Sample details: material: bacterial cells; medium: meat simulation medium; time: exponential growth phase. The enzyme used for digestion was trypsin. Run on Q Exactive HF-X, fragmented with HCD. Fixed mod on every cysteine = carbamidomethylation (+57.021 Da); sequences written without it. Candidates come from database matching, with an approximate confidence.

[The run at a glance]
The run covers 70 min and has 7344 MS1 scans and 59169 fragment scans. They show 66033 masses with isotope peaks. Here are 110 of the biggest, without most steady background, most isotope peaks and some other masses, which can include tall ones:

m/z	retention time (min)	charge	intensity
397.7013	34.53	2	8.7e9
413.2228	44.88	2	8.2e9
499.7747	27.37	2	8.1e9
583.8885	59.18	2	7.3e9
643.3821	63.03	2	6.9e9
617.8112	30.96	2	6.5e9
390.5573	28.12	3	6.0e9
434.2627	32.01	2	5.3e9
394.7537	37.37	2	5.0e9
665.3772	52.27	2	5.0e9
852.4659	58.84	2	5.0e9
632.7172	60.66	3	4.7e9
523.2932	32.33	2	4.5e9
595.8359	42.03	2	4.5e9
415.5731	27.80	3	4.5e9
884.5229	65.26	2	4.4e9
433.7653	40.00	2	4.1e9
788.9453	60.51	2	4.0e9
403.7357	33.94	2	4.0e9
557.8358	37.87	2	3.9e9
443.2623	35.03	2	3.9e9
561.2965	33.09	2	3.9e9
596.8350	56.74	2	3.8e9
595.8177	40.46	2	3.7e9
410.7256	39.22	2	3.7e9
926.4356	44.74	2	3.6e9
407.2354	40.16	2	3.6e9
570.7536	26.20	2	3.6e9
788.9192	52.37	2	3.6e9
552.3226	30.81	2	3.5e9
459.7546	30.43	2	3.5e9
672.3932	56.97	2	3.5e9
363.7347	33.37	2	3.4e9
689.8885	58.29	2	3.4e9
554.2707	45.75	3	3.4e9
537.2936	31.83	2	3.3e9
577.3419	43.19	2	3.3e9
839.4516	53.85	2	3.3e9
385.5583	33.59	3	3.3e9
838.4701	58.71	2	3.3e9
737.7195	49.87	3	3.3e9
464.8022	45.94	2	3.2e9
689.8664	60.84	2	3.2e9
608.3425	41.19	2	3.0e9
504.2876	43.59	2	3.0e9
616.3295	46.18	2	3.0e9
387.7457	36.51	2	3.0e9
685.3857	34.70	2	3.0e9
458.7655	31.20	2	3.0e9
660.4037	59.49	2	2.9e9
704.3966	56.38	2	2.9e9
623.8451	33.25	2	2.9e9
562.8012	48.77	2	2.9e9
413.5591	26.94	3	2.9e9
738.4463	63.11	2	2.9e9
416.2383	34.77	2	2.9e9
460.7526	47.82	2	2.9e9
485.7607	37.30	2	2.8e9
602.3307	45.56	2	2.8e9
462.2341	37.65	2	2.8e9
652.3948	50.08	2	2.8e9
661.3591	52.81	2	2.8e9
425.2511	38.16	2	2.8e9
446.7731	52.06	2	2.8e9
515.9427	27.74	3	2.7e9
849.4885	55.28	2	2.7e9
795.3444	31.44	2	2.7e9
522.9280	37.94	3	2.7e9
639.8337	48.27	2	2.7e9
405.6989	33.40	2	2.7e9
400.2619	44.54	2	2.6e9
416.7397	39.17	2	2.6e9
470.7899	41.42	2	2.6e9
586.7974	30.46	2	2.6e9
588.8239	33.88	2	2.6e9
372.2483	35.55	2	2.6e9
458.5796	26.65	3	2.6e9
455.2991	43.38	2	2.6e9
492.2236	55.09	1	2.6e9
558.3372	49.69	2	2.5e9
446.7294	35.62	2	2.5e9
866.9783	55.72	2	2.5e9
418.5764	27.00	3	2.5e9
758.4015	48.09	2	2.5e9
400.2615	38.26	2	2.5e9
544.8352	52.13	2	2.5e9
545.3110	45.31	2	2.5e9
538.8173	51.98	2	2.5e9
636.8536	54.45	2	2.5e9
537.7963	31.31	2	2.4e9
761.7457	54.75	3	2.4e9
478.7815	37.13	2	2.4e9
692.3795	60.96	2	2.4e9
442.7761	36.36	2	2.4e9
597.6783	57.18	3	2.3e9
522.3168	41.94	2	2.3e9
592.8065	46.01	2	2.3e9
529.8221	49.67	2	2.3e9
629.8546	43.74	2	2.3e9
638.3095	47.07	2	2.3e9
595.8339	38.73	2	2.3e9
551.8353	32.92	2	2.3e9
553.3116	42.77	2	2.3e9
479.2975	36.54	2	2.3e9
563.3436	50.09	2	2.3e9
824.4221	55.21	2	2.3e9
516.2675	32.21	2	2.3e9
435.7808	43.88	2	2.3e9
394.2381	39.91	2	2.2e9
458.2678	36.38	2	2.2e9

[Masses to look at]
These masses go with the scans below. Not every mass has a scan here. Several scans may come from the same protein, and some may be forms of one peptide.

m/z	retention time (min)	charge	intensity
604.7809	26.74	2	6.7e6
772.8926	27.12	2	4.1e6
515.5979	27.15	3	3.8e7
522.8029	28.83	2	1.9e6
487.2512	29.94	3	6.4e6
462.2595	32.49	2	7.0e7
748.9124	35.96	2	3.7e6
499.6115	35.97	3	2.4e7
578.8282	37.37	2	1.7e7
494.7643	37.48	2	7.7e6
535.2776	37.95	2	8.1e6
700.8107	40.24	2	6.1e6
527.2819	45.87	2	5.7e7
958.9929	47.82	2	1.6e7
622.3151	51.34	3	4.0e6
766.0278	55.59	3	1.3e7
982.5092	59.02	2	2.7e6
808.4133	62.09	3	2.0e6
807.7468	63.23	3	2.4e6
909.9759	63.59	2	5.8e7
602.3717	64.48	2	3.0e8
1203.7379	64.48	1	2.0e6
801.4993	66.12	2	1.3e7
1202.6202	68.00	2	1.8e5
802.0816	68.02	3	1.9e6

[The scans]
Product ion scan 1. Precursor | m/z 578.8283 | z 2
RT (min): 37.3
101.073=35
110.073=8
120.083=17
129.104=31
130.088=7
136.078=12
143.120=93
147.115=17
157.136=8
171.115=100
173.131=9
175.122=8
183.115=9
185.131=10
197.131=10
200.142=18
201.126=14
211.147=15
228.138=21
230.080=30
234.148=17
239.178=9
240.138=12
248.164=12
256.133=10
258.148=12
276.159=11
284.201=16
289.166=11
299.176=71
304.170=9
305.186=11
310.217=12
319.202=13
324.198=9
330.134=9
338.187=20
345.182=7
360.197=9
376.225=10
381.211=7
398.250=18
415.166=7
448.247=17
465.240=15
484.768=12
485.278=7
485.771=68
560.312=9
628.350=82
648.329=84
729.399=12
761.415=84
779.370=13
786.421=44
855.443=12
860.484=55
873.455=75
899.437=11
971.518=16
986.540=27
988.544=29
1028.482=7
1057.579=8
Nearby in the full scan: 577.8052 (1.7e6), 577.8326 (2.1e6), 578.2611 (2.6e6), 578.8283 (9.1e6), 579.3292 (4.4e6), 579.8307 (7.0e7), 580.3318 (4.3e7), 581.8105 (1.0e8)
Fragment annotation: 171.115 [b2+]; 143.120 [a2+]; 628.350 [y5+]; 873.455 [y8+]; 786.421 [y7+]; 986.540 [y9+]; 284.201 [b3+]; 258.148 [int. LSG]; 729.399 [y6+]; 855.443 [y8-H2O+]; 240.138 [int. LSG-H2O]; 484.768 [y9-H2O++]; 289.166 [y2+]; 256.133 [int. GTP]; 1057.579 [y10+]; 175.122 [y1+]
Proposed sequence: VALSGTPIENR, secure, 99%

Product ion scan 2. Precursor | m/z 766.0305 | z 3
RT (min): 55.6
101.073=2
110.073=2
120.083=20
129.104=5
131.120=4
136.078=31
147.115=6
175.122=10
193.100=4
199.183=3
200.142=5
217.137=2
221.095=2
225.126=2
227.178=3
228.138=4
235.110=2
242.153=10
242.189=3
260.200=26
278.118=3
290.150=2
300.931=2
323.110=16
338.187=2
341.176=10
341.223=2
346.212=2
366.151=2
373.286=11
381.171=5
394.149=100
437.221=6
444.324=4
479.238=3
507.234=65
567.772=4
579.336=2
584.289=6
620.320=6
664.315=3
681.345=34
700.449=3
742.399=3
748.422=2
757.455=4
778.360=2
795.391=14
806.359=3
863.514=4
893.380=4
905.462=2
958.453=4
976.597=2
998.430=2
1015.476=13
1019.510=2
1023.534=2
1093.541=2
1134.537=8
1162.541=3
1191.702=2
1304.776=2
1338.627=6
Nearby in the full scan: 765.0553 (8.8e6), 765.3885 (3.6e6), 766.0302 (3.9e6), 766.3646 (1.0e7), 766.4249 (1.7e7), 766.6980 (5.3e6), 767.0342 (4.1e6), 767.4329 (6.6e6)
Fragment annotation: 507.234 [int. PFFD]; 681.345 [y5+]; 136.078 [imm. Y]; 120.083 [imm. F]; 795.391 [y6+]; 1015.476 [y8+]; 242.153 [b2+]; 175.122 [y1+]; 341.176 [y5++]; 1134.537 [b9+]; 1338.627 [b11+]; 437.221 [y3+]; 584.289 [y4+]; 958.453 [y7+]; 567.772 [b9++]; 742.399 [b6+]; 664.315 [y5-NH3+]; 1162.541 [y9+]; 579.336 [b5+]; 341.223 [b3+]; 225.126 [b2-NH3+]; 290.150 [y2+]; 110.073 [imm. H]; 101.073 [imm. Q]; 778.360 [y6-NH3+]; 1019.510 [b8+]; 905.462 [b7+]; 338.187 [int. VTH]
Proposed sequence: LQVTHYYNDFGYNPFFDR, secure, 99%
Probable second peptide in the scan: QVLSQIYGLAIAQK/2 at m/z 766.46, with 147.115 [y1+]; 228.138 [b2+]; 346.212 [y3+]; 700.449 [y7+]; 863.514 [y8+]; 976.597 [y9+]; 1304.776 [y12+]

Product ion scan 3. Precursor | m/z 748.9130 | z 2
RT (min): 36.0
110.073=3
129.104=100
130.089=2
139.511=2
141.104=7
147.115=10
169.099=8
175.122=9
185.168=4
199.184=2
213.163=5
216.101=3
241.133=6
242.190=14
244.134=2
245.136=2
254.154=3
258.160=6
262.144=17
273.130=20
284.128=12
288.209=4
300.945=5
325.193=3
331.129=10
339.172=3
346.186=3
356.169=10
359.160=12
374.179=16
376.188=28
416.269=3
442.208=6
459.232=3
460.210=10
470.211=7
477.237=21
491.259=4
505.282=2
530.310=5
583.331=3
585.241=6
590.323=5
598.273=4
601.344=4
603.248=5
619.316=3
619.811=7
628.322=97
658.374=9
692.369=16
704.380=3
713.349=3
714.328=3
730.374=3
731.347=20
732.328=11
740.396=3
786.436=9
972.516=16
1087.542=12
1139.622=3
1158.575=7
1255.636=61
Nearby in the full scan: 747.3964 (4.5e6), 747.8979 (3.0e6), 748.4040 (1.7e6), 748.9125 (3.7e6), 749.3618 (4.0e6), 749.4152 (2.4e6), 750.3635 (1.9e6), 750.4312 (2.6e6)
Fragment annotation: 628.322 [y10++]; 1255.636 [y10+]; 692.369 [y11++]; 972.516 [y7+]; 242.190 [b2+]; 1087.542 [y8+]; 284.128 [int. PAD]; 175.122 [y1+]; 658.374 [y5+]; 786.436 [y6+]; 619.811 [y10-NH3++]; 1158.575 [y9+]; 470.211 [int. PADW]; 530.310 [y4+]; 598.273 [int. PADWQ]; 288.209 [y2+]; 740.396 [precursor-NH3++]; 416.269 [y3+]; 619.316 [y10-H2O++]
Proposed sequence: IKPADWQQNQLR, secure, 99%

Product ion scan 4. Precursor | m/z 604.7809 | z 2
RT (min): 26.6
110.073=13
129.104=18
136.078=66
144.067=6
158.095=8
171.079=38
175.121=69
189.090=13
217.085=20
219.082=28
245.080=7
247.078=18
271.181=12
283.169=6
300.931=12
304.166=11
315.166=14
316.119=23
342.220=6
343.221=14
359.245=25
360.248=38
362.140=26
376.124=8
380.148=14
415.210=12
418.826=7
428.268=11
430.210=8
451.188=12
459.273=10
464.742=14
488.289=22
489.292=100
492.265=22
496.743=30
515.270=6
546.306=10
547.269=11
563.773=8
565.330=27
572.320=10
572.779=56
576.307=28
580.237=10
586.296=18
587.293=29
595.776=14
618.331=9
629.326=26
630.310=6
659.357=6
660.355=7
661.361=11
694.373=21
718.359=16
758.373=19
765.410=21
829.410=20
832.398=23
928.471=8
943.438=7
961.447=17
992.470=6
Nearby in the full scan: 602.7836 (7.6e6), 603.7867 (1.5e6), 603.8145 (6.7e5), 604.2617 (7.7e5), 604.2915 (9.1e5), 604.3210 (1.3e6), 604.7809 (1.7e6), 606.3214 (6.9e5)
Fragment annotation: 175.121 [y1+]; 136.078 [imm. Y]; 572.779 [precursor-CH4SO++]; 496.743 [y8++]; 565.330 [y5-CH4SO+]; 362.140 [b3-H2O+]; 629.326 [y5+]; 492.265 [y4+]; 765.410 [y7-CH4SO+]; 694.373 [y6-CH4SO+]; 217.085 [b2+]; 829.410 [y7+]; 758.373 [y6+]; 464.742 [y8-CH4SO++]; 315.166 [y5++]; 380.148 [b3+]; 595.776 [precursor-H2O++]; 189.090 [a2+]; 110.073 [imm. H]; 451.188 [b4+]; 415.210 [y7++]; 428.268 [y4-CH4SO+]; 547.269 [y9++]; 580.237 [b5+]; 158.095 [y1-NH3+]; 928.471 [y8-CH4SO+]; 992.470 [y8+]; 283.169 [y5-CH4SO++]; 515.270 [y9-CH4SO++]
Proposed sequence: DTYAEHAVM(ox)R, secure, 99%

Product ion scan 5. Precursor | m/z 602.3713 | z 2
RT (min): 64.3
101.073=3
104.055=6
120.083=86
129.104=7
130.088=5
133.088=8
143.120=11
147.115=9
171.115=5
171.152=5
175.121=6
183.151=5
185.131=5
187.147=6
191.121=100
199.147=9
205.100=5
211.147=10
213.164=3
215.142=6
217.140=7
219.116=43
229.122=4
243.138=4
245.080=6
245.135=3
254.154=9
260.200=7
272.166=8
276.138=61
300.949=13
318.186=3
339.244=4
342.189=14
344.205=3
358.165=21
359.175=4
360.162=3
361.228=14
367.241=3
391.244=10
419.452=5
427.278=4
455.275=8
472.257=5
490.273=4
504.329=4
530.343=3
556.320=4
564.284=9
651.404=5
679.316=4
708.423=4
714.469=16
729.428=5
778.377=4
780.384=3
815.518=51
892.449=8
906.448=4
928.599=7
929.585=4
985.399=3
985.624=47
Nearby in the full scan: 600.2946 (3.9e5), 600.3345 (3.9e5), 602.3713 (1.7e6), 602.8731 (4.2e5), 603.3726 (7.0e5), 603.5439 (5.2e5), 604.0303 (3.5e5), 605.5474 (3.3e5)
Fragment annotation: 191.121 [a2+]; 120.083 [imm. F]; 276.138 [b3+]; 815.518 [y7+]; 985.624 [y9+]; 219.116 [b2+]; 714.469 [y6+]; 342.189 [int. PLM]; 143.120 [int. GL-CO]; 211.147 [int. IP]; 391.244 [y3+]; 254.154 [int. GLT-H2O]; 147.115 [y1+]; 455.275 [int. IPLM]; 272.166 [int. GLT]; 217.140 [int. LM-CO]; 260.200 [y2+]; 928.599 [y8+]; 129.104 [y1-H2O+]; 104.055 [imm. M]; 215.142 [int. LT]; 187.147 [int. LT-CO]; 183.151 [int. IP-CO]; 205.100 [int. FG]; 130.088 [y1-NH3+]; 171.115 [int. GL]; 504.329 [y4+]; 490.273 [b5+]; 245.135 [int. LM]; 318.186 [int. FGL]
Proposed sequence: AFGLTIPLMLK, secure, 99%

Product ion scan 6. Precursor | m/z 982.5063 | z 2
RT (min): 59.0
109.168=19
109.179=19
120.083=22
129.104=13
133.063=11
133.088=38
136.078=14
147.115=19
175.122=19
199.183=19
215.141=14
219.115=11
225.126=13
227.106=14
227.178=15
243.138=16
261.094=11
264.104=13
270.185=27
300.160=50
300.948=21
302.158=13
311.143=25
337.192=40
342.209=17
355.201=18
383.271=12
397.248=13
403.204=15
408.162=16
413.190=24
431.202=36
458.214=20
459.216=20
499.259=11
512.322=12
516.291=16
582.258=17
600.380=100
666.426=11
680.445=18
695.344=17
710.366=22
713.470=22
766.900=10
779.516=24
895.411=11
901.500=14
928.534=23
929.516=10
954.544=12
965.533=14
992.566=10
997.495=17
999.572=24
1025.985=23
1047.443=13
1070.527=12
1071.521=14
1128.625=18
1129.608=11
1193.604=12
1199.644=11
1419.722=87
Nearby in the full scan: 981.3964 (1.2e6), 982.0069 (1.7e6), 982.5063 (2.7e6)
Fragment annotation: 1419.722 [y12+]; 300.160 [b3+]; 431.202 [b4+]; 413.190 [b4-H2O+]; 710.366 [y12++]; 147.115 [y1+]; 342.209 [int. LDI]; 243.138 [b2+]; 403.204 [a4+]; 215.141 [a2+]; 136.078 [imm. Y]; 901.500 [y8+]; 225.126 [b2-H2O+]; 129.104 [y1-H2O+]; 302.158 [int. LGM]; 766.900 [y13++]
Proposed sequence: ELGMLPEYEANDLDIIK via the M+1 peak, probable, 90%

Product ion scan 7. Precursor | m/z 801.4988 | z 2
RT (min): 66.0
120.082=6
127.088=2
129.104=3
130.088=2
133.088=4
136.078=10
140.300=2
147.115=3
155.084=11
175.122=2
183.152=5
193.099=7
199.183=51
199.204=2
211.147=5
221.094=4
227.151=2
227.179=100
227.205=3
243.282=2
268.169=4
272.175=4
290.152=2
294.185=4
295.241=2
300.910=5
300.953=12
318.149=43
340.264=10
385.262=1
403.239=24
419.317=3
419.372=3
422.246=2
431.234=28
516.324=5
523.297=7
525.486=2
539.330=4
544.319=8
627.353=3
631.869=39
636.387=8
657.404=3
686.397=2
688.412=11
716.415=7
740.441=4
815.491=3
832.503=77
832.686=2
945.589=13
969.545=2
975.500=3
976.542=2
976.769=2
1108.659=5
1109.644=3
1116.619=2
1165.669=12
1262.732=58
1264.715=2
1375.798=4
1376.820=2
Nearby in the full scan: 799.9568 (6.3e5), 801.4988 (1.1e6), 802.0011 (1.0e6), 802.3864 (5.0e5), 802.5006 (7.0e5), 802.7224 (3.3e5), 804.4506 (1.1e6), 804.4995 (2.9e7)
Fragment annotation: 227.179 [b2+]; 832.503 [y7+]; 1262.732 [y11+]; 199.183 [a2+]; 318.149 [int. PGY]; 631.869 [y11++]; 431.234 [int. LPGY]; 945.589 [y8+]; 1165.669 [y10+]; 688.412 [y12++]; 155.084 [int. PG]; 340.264 [b3+]; 136.078 [imm. Y]; 636.387 [y5+]; 523.297 [y4+]; 193.099 [int. GY-CO]; 120.082 [imm. F]; 211.147 [int. LP]; 183.152 [int. LP-CO]; 1108.659 [y9+]; 294.185 [y2+]; 268.169 [int. LPG]; 221.094 [int. GY]; 539.330 [int. PVLTQ]; 147.115 [y1+]; 129.104 [y1-H2O+]; 657.404 [b6+]; 422.246 [y3+]; 127.088 [int. PG-CO]; 686.397 [int. PVLTQF]; 130.088 [y1-NH3+]
Proposed sequence: IILPGYLPVLTQFK, secure, 99%

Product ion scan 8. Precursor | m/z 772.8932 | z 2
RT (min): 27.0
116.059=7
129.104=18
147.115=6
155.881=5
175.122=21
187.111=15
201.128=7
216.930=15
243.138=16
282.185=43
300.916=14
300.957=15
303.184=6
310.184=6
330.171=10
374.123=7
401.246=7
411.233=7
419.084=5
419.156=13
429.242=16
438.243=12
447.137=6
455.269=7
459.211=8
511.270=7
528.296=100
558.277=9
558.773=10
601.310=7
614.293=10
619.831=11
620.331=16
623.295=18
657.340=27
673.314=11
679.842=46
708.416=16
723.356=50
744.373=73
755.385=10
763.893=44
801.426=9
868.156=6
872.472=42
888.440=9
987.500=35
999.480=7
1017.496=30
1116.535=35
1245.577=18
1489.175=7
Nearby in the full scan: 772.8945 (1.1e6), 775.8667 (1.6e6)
Fragment annotation: 528.296 [y4+]; 744.373 [y6+]; 723.356 [y12++]; 679.842 [y11++]; 763.893 [precursor-H2O++]; 282.185 [b3-H2O+]; 872.472 [y7+]; 987.500 [y8+]; 1116.535 [y9+]; 1017.496 [b9+]; 657.340 [y5+]; 175.122 [y1+]; 1245.577 [y10+]; 623.295 [y10++]; 243.138 [int. LE]; 429.242 [b4+]; 187.111 [b2+]; 673.314 [b6+]; 558.773 [y9++]; 330.171 [int. SLE]; 614.293 [y10-H2O++]; 888.440 [b8+]; 558.277 [b5+]; 459.211 [int. SLEE]; 201.128 [int. SL]; 411.233 [b4-H2O+]; 511.270 [y4-NH3+]; 999.480 [b9-H2O+]; 401.246 [a4+]; 374.123 [int. EED]; 303.184 [y2+]
Proposed sequence: VSLEEDKSEPQQR, secure, 99%

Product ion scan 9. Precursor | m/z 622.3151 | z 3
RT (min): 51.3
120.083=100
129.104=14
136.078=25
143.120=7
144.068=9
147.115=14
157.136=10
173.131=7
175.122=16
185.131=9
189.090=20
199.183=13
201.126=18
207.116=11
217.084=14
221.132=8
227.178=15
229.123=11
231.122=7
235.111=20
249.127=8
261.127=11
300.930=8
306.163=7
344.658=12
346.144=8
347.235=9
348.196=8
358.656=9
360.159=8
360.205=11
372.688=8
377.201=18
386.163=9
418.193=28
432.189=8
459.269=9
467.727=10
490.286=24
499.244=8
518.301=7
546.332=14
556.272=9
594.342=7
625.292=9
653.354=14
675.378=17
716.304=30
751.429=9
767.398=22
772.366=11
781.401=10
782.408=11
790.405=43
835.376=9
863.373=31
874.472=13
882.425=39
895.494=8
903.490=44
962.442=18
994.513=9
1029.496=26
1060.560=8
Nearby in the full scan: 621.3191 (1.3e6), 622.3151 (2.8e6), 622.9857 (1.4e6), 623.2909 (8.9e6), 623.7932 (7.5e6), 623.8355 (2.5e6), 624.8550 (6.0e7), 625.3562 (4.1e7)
Fragment annotation: 120.083 [imm. F]; 903.490 [y8+]; 790.405 [y7+]; 863.373 [b7+]; 716.304 [b6+]; 962.442 [b8+]; 675.378 [y6+]; 129.104 [y1-H2O+]; 546.332 [y5+]; 147.115 [y1+]; 347.235 [y3+]; 386.163 [b3+]; 835.376 [a7+]; 358.656 [b6++]; 556.272 [b5+]; 432.189 [b7++]; 499.244 [b4+]
Proposed sequence: (pyro)-QHHLGCFVLDEAQSLK, secure, 99%
Probable second peptide in the scan: DTFDNYLAMR/2 at m/z 623.29, with 175.122 [y1+]; 217.084 [b2+]; 306.163 [y2+]; 377.201 [y3+]; 490.286 [y4+]; 653.354 [y5+]; 767.398 [y6+]; 882.425 [y7+]; 1029.496 [y8+]

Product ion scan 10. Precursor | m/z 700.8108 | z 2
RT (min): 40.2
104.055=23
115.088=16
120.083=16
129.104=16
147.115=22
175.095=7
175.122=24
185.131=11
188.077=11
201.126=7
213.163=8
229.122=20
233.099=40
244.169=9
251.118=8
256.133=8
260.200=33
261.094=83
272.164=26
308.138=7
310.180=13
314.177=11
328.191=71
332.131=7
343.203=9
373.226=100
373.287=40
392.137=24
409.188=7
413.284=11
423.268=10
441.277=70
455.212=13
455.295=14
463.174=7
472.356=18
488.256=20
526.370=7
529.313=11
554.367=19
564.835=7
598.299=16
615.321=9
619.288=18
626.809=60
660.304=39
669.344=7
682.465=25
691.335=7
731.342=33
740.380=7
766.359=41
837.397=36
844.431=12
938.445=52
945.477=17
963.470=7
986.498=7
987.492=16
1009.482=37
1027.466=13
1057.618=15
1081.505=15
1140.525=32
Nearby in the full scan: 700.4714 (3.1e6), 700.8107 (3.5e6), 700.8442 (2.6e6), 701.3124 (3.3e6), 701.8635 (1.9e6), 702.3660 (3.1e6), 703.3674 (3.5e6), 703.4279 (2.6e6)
Fragment annotation: 261.094 [b2+]; 938.445 [y8+]; 766.359 [y6+]; 233.099 [a2+]; 1009.482 [y9+]; 837.397 [y7+]; 1140.525 [y10+]; 392.137 [b3+]; 175.122 [y1+]; 104.055 [imm. M]; 619.288 [y5+]; 120.083 [imm. F]; 332.131 [int. EMA]; 463.174 [b4+]
Proposed sequence: MEMATAFNNSER, secure, 99%

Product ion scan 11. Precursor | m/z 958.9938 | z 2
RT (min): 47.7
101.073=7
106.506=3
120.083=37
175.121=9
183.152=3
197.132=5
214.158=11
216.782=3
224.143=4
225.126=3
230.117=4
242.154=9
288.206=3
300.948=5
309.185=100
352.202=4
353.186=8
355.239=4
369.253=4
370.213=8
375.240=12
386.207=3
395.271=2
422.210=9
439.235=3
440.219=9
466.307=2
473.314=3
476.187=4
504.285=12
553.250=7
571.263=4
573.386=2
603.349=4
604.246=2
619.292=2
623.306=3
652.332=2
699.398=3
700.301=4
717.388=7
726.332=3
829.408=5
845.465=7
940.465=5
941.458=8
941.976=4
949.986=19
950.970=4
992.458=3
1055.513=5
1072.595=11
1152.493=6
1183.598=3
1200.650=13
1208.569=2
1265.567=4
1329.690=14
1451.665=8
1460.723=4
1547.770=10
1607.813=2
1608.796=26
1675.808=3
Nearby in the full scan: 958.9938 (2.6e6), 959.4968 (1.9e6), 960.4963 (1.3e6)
Fragment annotation: 949.986 [precursor-H2O++]; 1329.690 [y11+]; 1200.650 [y10+]; 375.240 [y3+]; 504.285 [y4+]; 214.158 [a2+]; 1072.595 [y9+]; 1547.770 [y13+]; 175.121 [y1+]; 440.219 [b4-NH3+]; 242.154 [b2+]; 941.458 [b8-NH3+]; 353.186 [b3-NH3+]; 370.213 [b3+]; 101.073 [a1+]; 845.465 [y7+]; 829.408 [y14-H2O++]; 940.465 [b8-H2O+]; 700.301 [b6-NH3+]; 224.143 [b2-H2O+]; 603.349 [y5+]; 1460.723 [y12+]; 352.202 [b3-H2O+]; 571.263 [b5-NH3+]; 476.187 [int. QSME]; 225.126 [b2-NH3+]; 288.206 [y2+]; 439.235 [b4-H2O+]
Proposed sequence: QLQSMEQINQNVESLR, secure, 99%

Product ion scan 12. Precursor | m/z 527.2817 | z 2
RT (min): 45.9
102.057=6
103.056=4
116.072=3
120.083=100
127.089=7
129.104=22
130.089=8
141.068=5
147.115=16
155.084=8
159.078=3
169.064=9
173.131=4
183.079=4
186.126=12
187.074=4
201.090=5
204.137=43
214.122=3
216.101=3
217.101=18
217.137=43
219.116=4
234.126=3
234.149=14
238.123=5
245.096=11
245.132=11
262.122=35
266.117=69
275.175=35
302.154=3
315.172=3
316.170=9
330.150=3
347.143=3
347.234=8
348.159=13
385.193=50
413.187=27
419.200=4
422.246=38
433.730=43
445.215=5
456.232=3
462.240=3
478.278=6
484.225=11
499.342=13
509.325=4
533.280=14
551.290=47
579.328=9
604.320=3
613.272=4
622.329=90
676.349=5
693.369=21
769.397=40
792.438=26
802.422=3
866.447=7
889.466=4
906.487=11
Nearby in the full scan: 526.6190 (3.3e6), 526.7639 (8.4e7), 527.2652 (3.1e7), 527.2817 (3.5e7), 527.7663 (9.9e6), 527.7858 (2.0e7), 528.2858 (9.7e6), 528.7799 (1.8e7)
Fragment annotation: 120.083 [imm. F]; 262.122 [b2+]; 792.438 [y7+]; 129.104 [y1-H2O+]; 693.369 [y6+]; 147.115 [y1+]; 234.149 [y2+]; 906.487 [y8+]; 245.096 [b2-NH3+]; 579.328 [y5+]; 130.089 [y1-NH3+]; 347.234 [y3+]; 478.278 [y4+]; 676.349 [y6-NH3+]; 889.466 [y8-NH3+]; 347.143 [int. NTM]; 315.172 [int. VNT]; 234.126 [a2+]
Proposed sequence: FNVNTMLSK, secure, 99%
Probable second peptide in the scan: EGPFAEFAGK/2 at m/z 526.76, with 187.074 [b2+]; 204.137 [y2+]; 275.175 [y3+]; 422.246 [y4+]; 551.290 [y5+]; 622.329 [y6+]; 769.397 [y7+]

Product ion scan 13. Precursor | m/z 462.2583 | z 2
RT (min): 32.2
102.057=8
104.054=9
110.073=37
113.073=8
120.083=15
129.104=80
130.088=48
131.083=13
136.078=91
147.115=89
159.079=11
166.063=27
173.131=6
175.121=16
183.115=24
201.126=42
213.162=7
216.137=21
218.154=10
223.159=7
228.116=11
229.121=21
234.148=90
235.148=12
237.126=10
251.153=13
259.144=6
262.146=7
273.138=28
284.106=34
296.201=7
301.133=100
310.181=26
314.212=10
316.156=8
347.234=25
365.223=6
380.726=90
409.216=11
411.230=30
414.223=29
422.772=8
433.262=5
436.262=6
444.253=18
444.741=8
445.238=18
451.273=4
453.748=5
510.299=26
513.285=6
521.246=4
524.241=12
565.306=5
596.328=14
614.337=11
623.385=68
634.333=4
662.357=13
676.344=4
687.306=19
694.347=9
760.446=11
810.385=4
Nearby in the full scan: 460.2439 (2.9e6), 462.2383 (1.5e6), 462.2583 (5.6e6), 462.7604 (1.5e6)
Fragment annotation: 301.133 [b2+]; 136.078 [imm. Y]; 380.726 [y6++]; 147.115 [y1+]; 129.104 [y1-H2O+]; 623.385 [y5+]; 130.088 [y1-NH3+]; 201.126 [int. VT]; 110.073 [imm. H]; 411.230 [y3+]; 414.223 [b3+]; 273.138 [a2+]; 310.181 [y2+]; 510.299 [y4+]; 183.115 [int. VT-H2O]; 596.328 [b5-H2O+]; 251.153 [int. HL]; 614.337 [b5+]; 760.446 [y6+]; 314.212 [int. LVT]; 223.159 [int. HL-CO]; 296.201 [int. LVT-H2O]; 213.162 [int. LV]; 513.285 [b4+]; 173.131 [int. VT-CO]; 453.748 [precursor-NH3++]; 451.273 [int. HLVT]
Proposed sequence: YHLVTYK, secure, 99%
Probable second peptide in the scan: EVEEAFAK/2 at m/z 461.74, with 218.154 [y2+]; 229.121 [b2+]; 365.223 [y3+]; 436.262 [y4+]; 565.306 [y5+]; 694.347 [y6+]

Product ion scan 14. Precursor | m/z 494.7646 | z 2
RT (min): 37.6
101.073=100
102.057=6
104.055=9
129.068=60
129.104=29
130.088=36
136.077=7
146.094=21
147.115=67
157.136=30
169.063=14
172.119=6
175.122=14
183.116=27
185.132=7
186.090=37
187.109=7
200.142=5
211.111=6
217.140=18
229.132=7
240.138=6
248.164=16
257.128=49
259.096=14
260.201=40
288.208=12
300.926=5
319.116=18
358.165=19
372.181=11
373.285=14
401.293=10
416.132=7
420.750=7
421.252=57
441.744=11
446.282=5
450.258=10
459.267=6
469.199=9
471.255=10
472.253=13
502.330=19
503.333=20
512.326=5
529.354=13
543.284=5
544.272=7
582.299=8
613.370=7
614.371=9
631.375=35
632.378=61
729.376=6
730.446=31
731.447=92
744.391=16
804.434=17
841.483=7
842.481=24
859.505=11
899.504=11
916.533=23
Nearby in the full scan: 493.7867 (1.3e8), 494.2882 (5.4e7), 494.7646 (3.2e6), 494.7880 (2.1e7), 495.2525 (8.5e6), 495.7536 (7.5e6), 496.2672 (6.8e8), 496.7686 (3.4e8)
Fragment annotation: 217.140 [a2+]; 744.391 [y6+]; 175.122 [y1+]; 104.055 [imm. M]; 544.272 [y4+]
Proposed sequence: MLSITHMR, probable, 90%

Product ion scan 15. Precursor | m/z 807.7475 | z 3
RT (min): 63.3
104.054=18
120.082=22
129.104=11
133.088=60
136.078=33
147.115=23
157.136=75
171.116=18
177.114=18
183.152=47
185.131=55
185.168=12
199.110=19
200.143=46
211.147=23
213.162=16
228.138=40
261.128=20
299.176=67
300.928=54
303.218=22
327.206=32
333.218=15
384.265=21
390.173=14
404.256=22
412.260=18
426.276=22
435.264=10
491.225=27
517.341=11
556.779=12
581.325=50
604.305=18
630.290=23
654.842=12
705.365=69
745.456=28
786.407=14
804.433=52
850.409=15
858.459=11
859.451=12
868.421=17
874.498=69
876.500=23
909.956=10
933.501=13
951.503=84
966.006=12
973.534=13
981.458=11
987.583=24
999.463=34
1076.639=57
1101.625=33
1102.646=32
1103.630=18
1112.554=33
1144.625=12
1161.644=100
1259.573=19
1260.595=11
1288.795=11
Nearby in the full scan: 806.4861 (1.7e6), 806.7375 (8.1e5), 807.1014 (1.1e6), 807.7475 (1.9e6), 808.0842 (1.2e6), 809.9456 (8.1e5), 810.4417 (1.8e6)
Fragment annotation: 1161.644 [y10+]; 951.503 [y8+]; 705.365 [y6+]; 804.433 [y7+]; 581.325 [y10++]; 999.463 [b8+]; 136.078 [imm. Y]; 1112.554 [b9+]; 491.225 [b4+]; 147.115 [y1+]; 120.082 [imm. F]; 303.218 [y2+]; 199.110 [b2+]; 171.116 [a2+]; 104.054 [imm. M]; 604.305 [b5+]; 868.421 [b7+]; 850.409 [b7-H2O+]; 390.173 [int. PYE]; 933.501 [y8-H2O+]; 1144.625 [y10-NH3+]; 654.842 [y11++]; 129.104 [y1-H2O+]; 981.458 [b8-H2O+]
Proposed sequence: TPYELTYMLM(ox)PLFVSEADRK via the M+1 peak, secure, 99%

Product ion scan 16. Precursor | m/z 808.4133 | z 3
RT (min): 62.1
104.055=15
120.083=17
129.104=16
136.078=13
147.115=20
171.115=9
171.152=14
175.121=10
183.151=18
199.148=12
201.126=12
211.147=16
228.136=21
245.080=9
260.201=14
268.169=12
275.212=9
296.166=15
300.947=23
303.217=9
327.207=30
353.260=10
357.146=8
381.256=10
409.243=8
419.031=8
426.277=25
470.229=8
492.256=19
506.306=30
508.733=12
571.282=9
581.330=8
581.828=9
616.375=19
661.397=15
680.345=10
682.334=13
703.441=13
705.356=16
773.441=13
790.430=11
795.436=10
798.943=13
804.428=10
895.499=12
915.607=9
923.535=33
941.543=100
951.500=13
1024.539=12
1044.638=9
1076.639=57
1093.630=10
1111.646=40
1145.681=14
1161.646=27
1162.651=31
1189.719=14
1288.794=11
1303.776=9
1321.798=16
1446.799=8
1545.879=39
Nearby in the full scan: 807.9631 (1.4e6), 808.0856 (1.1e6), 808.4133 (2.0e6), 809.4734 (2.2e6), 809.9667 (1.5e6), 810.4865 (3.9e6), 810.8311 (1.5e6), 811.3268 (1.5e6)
Fragment annotation: 1162.651 [y10+ M+1]; 1161.646 [y10+]; 147.115 [y1+]; 120.083 [imm. F]; 705.356 [b6+]; 129.104 [y1-H2O+]; 104.055 [imm. M]; 951.500 [y8+]; 136.078 [imm. Y]; 804.428 [y7+]; 171.115 [a2+]; 303.217 [y2+]; 581.828 [y10++ M+1]; 581.330 [y10++]
Proposed sequence: TPYELTYMLM(ox)PLFVSEADRK via the M+3 peak, uncertain, 45%; alternatively TPYELTYM(ox)LMPLFVSEADRK via the M+3 peak, uncertain, 40%
The fragments leave the site open.

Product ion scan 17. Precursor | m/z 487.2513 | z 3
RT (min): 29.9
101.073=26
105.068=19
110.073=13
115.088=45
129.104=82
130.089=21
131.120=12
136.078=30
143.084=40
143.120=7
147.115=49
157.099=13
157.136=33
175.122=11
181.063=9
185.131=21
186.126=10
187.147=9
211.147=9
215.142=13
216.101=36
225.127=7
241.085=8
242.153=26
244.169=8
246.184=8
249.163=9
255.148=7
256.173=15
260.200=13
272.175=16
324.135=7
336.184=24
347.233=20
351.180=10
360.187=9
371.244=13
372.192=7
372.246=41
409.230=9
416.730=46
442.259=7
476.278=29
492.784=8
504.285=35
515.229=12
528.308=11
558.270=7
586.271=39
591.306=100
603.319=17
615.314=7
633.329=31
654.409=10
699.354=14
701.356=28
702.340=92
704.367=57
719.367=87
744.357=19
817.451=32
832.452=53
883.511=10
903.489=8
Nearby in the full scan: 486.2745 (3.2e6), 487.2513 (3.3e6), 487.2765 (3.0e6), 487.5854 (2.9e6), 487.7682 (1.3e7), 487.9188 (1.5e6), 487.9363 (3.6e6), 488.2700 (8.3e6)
Fragment annotation: 129.104 [y1-H2O+]; 147.115 [y1+]; 586.271 [b5+]; 504.285 [y5+]; 633.329 [y6+]; 136.078 [imm. Y]; 101.073 [imm. Q]; 130.089 [y1-NH3+]; 744.357 [y7-NH3+]; 699.354 [b6+]; 110.073 [imm. H]; 515.229 [b4+]; 246.184 [y2+]; 372.192 [y7-H2O++]; 558.270 [a5+]; 615.314 [y6-H2O+]
Proposed sequence: YVHDALQEGSNVK, secure, 99%

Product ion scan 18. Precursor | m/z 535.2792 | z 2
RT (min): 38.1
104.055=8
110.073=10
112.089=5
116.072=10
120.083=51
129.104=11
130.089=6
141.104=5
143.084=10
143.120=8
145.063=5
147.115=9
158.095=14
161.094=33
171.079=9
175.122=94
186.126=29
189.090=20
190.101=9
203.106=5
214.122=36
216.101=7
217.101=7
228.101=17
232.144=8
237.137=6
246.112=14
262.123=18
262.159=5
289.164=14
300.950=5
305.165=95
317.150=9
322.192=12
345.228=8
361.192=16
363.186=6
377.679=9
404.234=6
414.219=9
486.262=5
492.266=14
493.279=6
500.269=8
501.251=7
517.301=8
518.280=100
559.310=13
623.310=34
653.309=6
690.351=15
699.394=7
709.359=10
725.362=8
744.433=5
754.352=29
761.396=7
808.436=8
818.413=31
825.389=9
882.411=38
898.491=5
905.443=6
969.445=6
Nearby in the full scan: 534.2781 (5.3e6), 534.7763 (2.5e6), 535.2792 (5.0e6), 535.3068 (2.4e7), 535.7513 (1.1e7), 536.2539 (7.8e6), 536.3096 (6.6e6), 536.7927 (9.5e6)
Relative to scan 12, this peptide measures about 15.99 Da heavier. Recurring here: that scan's b2+ and y1+. Shifted by that mass: that scan's y6+ to 709.359, y7+ to 808.436.
Fragment annotation: 120.083 [imm. F]; 262.123 [b2+]; 361.192 [b3+]; 129.104 [y1-H2O+]; 709.359 [y6+]; 147.115 [y1+]; 104.055 [imm. M]; 808.436 [y7+]; 905.443 [y8-NH3+]; 130.089 [y1-NH3+]; 744.433 [y7-CH4SO+]
Proposed sequence: FNVNTM(ox)LSK, probable, 90%

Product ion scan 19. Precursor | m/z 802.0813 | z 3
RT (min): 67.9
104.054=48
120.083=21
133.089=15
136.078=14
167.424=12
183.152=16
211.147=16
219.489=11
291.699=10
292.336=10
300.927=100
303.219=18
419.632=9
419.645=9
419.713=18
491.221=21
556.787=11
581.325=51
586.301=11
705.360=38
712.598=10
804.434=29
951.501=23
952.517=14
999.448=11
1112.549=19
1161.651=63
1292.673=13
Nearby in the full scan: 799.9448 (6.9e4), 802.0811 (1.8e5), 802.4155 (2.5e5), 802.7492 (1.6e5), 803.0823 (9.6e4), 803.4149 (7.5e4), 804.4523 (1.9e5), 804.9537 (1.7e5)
Fragment annotation: 1161.651 [y10+]; 581.325 [y10++]; 104.054 [imm. M]; 705.360 [y6+]; 804.434 [y7+]; 951.501 [y8+]; 120.083 [imm. F]; 491.221 [b4+]; 1112.549 [b9+]; 303.219 [y2+]; 183.152 [int. PL-CO]; 211.147 [int. PL]; 136.078 [imm. Y]; 1292.673 [y11+]; 586.301 [b5-H2O+]; 999.448 [b8+]
Proposed sequence: TPYELTYMLMPLFVSEADRK, probable, 90%

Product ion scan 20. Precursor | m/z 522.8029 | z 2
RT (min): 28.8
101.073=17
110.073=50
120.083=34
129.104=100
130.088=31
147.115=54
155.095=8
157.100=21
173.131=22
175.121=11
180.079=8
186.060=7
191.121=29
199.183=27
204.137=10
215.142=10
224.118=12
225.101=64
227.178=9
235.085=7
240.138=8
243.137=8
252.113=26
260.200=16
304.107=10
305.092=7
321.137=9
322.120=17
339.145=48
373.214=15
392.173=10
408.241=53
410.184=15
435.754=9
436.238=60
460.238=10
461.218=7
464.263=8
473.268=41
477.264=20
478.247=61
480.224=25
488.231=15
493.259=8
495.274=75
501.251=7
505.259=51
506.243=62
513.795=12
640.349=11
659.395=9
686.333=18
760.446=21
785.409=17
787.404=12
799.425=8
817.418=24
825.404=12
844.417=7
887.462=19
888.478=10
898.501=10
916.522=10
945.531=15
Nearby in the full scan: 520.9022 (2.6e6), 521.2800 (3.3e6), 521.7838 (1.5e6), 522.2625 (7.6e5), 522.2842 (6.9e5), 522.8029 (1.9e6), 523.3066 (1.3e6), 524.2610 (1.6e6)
Fragment annotation: 129.104 [a2+]; 506.243 [b5-NH3+]; 436.238 [y7-NH3++]; 147.115 [y1+]; 505.259 [b5-H2O+]; 110.073 [imm. H]; 473.268 [y8++]; 130.088 [y1-NH3+]; 760.446 [y6+]; 157.100 [b2+]; 686.333 [b6+]; 785.409 [b7+]; 101.073 [imm. Q]; 260.200 [y2+]; 945.531 [y8+]; 513.795 [precursor-H2O++]; 898.501 [b8+]; 435.754 [y7-H2O++]; 659.395 [y5+]; 464.263 [y8-H2O++]; 501.251 [int. THYV]
Proposed sequence: VGQTHYVIK, secure, 99%

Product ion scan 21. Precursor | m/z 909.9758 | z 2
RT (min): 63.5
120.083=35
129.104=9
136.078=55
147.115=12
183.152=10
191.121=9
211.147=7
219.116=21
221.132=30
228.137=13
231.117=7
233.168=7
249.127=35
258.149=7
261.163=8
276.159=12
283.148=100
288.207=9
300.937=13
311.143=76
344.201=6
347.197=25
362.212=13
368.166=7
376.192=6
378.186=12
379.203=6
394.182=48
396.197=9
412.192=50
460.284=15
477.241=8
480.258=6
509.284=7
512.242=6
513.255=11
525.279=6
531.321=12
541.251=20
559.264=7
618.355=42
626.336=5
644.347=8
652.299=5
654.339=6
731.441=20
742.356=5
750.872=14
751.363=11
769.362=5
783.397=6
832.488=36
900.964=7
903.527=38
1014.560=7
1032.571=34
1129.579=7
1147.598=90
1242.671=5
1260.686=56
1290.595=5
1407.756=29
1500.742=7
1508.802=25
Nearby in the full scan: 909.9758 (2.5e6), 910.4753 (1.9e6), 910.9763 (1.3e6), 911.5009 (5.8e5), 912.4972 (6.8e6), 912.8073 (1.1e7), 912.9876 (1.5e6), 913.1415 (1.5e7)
Fragment annotation: 283.148 [a2+]; 1147.598 [y11+]; 311.143 [b2+]; 1260.686 [y12+]; 136.078 [imm. Y]; 412.192 [b3+]; 394.182 [b3-H2O+]; 618.355 [y6+]; 903.527 [y9+]; 832.488 [y8+]; 120.083 [imm. F]; 249.127 [int. FT]; 1032.571 [y10+]; 221.132 [int. FT-CO]; 1407.756 [y13+]; 347.197 [y3+]; 1508.802 [y14+]; 541.251 [b4-H2O+]; 731.441 [y7+]; 460.284 [y4+]; 362.212 [int. TFL]; 378.186 [int. FTF-H2O]; 531.321 [y5+]; 276.159 [y2+]; 147.115 [y1+]; 396.197 [int. FTF]; 129.104 [y1-H2O+]; 261.163 [int. FL]; 477.241 [int. TFLD]; 1129.579 [y11-H2O+]; 231.117 [int. FT-H2O]; 233.168 [int. FL-CO]; 1014.560 [y10-H2O+]; 559.264 [b4+]; 258.149 [y2-H2O+]; 900.964 [precursor-H2O++]; 509.284 [int. FTFL]; 654.339 [b5-H2O+]; 344.201 [int. TFL-H2O]; 376.192 [int. FLD]; 1242.671 [y12-H2O+]; 769.362 [b6-H2O+]
Proposed sequence: YFTFLDEATISALAEK, secure, 99%

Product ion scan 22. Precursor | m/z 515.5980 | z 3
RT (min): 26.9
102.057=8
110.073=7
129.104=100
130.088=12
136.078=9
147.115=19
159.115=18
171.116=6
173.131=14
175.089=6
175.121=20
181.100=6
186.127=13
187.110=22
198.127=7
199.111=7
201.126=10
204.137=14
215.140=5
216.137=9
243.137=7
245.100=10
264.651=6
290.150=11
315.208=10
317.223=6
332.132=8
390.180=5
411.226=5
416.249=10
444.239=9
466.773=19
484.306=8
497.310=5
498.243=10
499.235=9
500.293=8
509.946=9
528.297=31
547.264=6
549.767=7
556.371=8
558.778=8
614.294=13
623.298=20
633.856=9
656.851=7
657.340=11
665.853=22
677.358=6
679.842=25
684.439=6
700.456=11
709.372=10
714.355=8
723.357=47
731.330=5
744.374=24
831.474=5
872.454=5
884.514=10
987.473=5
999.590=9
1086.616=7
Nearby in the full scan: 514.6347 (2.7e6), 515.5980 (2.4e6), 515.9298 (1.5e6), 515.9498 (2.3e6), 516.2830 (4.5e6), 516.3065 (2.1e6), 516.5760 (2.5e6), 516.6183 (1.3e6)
The same neutral mass as scan 8, at another charge and at about the same time. The peaks in common include that scan's y1+, y4+, y5+, y6+, y9++, y10++, y11++ and y12++.
Fragment annotation: 723.357 [y12++]; 528.297 [y4+]; 679.842 [y11++]; 744.374 [y6+]; 187.110 [b2+]; 175.121 [y1+]; 623.298 [y10++]; 159.115 [a2+]; 614.294 [y10-H2O++]; 657.340 [y5+]; 558.778 [y9++]; 102.057 [imm. E]; 714.355 [y12-H2O++]; 549.767 [y9-H2O++]; 264.651 [y4++]; 411.226 [b4-H2O+]
Proposed sequence: VSLEEDKSEPQQR, secure, 99%

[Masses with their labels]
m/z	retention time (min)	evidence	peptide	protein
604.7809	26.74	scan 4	DTYAEHAVM(ox)R	Putative SNF2 family N-terminal domain protein (A0A2X0QGL6)
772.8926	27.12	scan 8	VSLEEDKSEPQQR	Putative SNF2 family N-terminal domain protein (A0A2X0QGL6)
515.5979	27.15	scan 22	VSLEEDKSEPQQR	Putative SNF2 family N-terminal domain protein (A0A2X0QGL6)
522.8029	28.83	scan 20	VGQTHYVIK	Putative SNF2 family N-terminal domain protein (A0A2X0QGL6)
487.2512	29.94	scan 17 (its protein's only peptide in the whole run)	YVHDALQEGSNVK	Glycoside hydrolase family 1 protein (A0A1D2L4U3) (rests on one peptide)
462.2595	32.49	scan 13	YHLVTYK	tyrS
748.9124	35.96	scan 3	IKPADWQQNQLR	Putative SNF2 family N-terminal domain protein (A0A2X0QGL6)
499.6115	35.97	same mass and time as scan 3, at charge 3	IKPADWQQNQLR	Putative SNF2 family N-terminal domain protein (A0A2X0QGL6)
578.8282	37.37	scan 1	VALSGTPIENR	Putative SNF2 family N-terminal domain protein (A0A2X0QGL6)
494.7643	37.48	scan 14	MLSITHMR	Putative SNF2 family N-terminal domain protein (A0A2X0QGL6)
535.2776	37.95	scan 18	FNVNTM(ox)LSK	tyrS
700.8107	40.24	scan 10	MEMATAFNNSER	Putative SNF2 family N-terminal domain protein (A0A2X0QGL6)
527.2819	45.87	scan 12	FNVNTMLSK	tyrS
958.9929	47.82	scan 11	QLQSMEQINQNVESLR	tyrS
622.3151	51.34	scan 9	(pyro)-QHHLGCFVLDEAQSLK	Putative SNF2 family N-terminal domain protein (A0A2X0QGL6)
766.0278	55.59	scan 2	LQVTHYYNDFGYNPFFDR	a variant or close relative of Putative SNF2 family N-terminal domain protein (A0A2X0QGL6)
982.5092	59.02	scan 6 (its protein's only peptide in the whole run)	ELGMLPEYEANDLDIIK via the M+1 peak	Glycoside hydrolase family 1 protein (A0A1D2L4U3) (rests on one peptide)
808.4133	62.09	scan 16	TPYELTYMLM(ox)PLFVSEADRK via the M+3 peak (site uncertain)	Putative SNF2 family N-terminal domain protein (A0A2X0QGL6)
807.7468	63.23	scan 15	TPYELTYMLM(ox)PLFVSEADRK via the M+1 peak	Putative SNF2 family N-terminal domain protein (A0A2X0QGL6)
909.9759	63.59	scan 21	YFTFLDEATISALAEK	tyrS
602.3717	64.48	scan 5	AFGLTIPLMLK	tyrS
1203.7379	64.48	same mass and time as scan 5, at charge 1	AFGLTIPLMLK	tyrS
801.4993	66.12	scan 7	IILPGYLPVLTQFK	Putative SNF2 family N-terminal domain protein (A0A2X0QGL6)
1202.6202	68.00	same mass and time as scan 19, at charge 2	TPYELTYMLMPLFVSEADRK	Putative SNF2 family N-terminal domain protein (A0A2X0QGL6)
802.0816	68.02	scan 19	TPYELTYMLMPLFVSEADRK	Putative SNF2 family N-terminal domain protein (A0A2X0QGL6)

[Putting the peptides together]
- Scans 1, 2, 3, 4, 7, 8, 9, 10, 14, 15, 16, 19, 20 and 22: 11 peptides of Putative SNF2 family N-terminal domain protein (BTBSAS_190028, A0A2X0QGL6) or of its close relatives.
- Scans 5, 11, 12, 13, 18 and 21: 5 peptides of Tyrosine--tRNA ligase (tyrS, A0A1D2LXI2). These scans cover residues 87-102, 142-150, 215-225, 269-284 and 414-420 of its 420 residues.
- Scans 6 and 17: 2 peptides of Glycoside hydrolase family 1 protein (CNY62_05175, A0A1D2L4U3). These scans cover residues 271-287 and 398-410 of its 464 residues.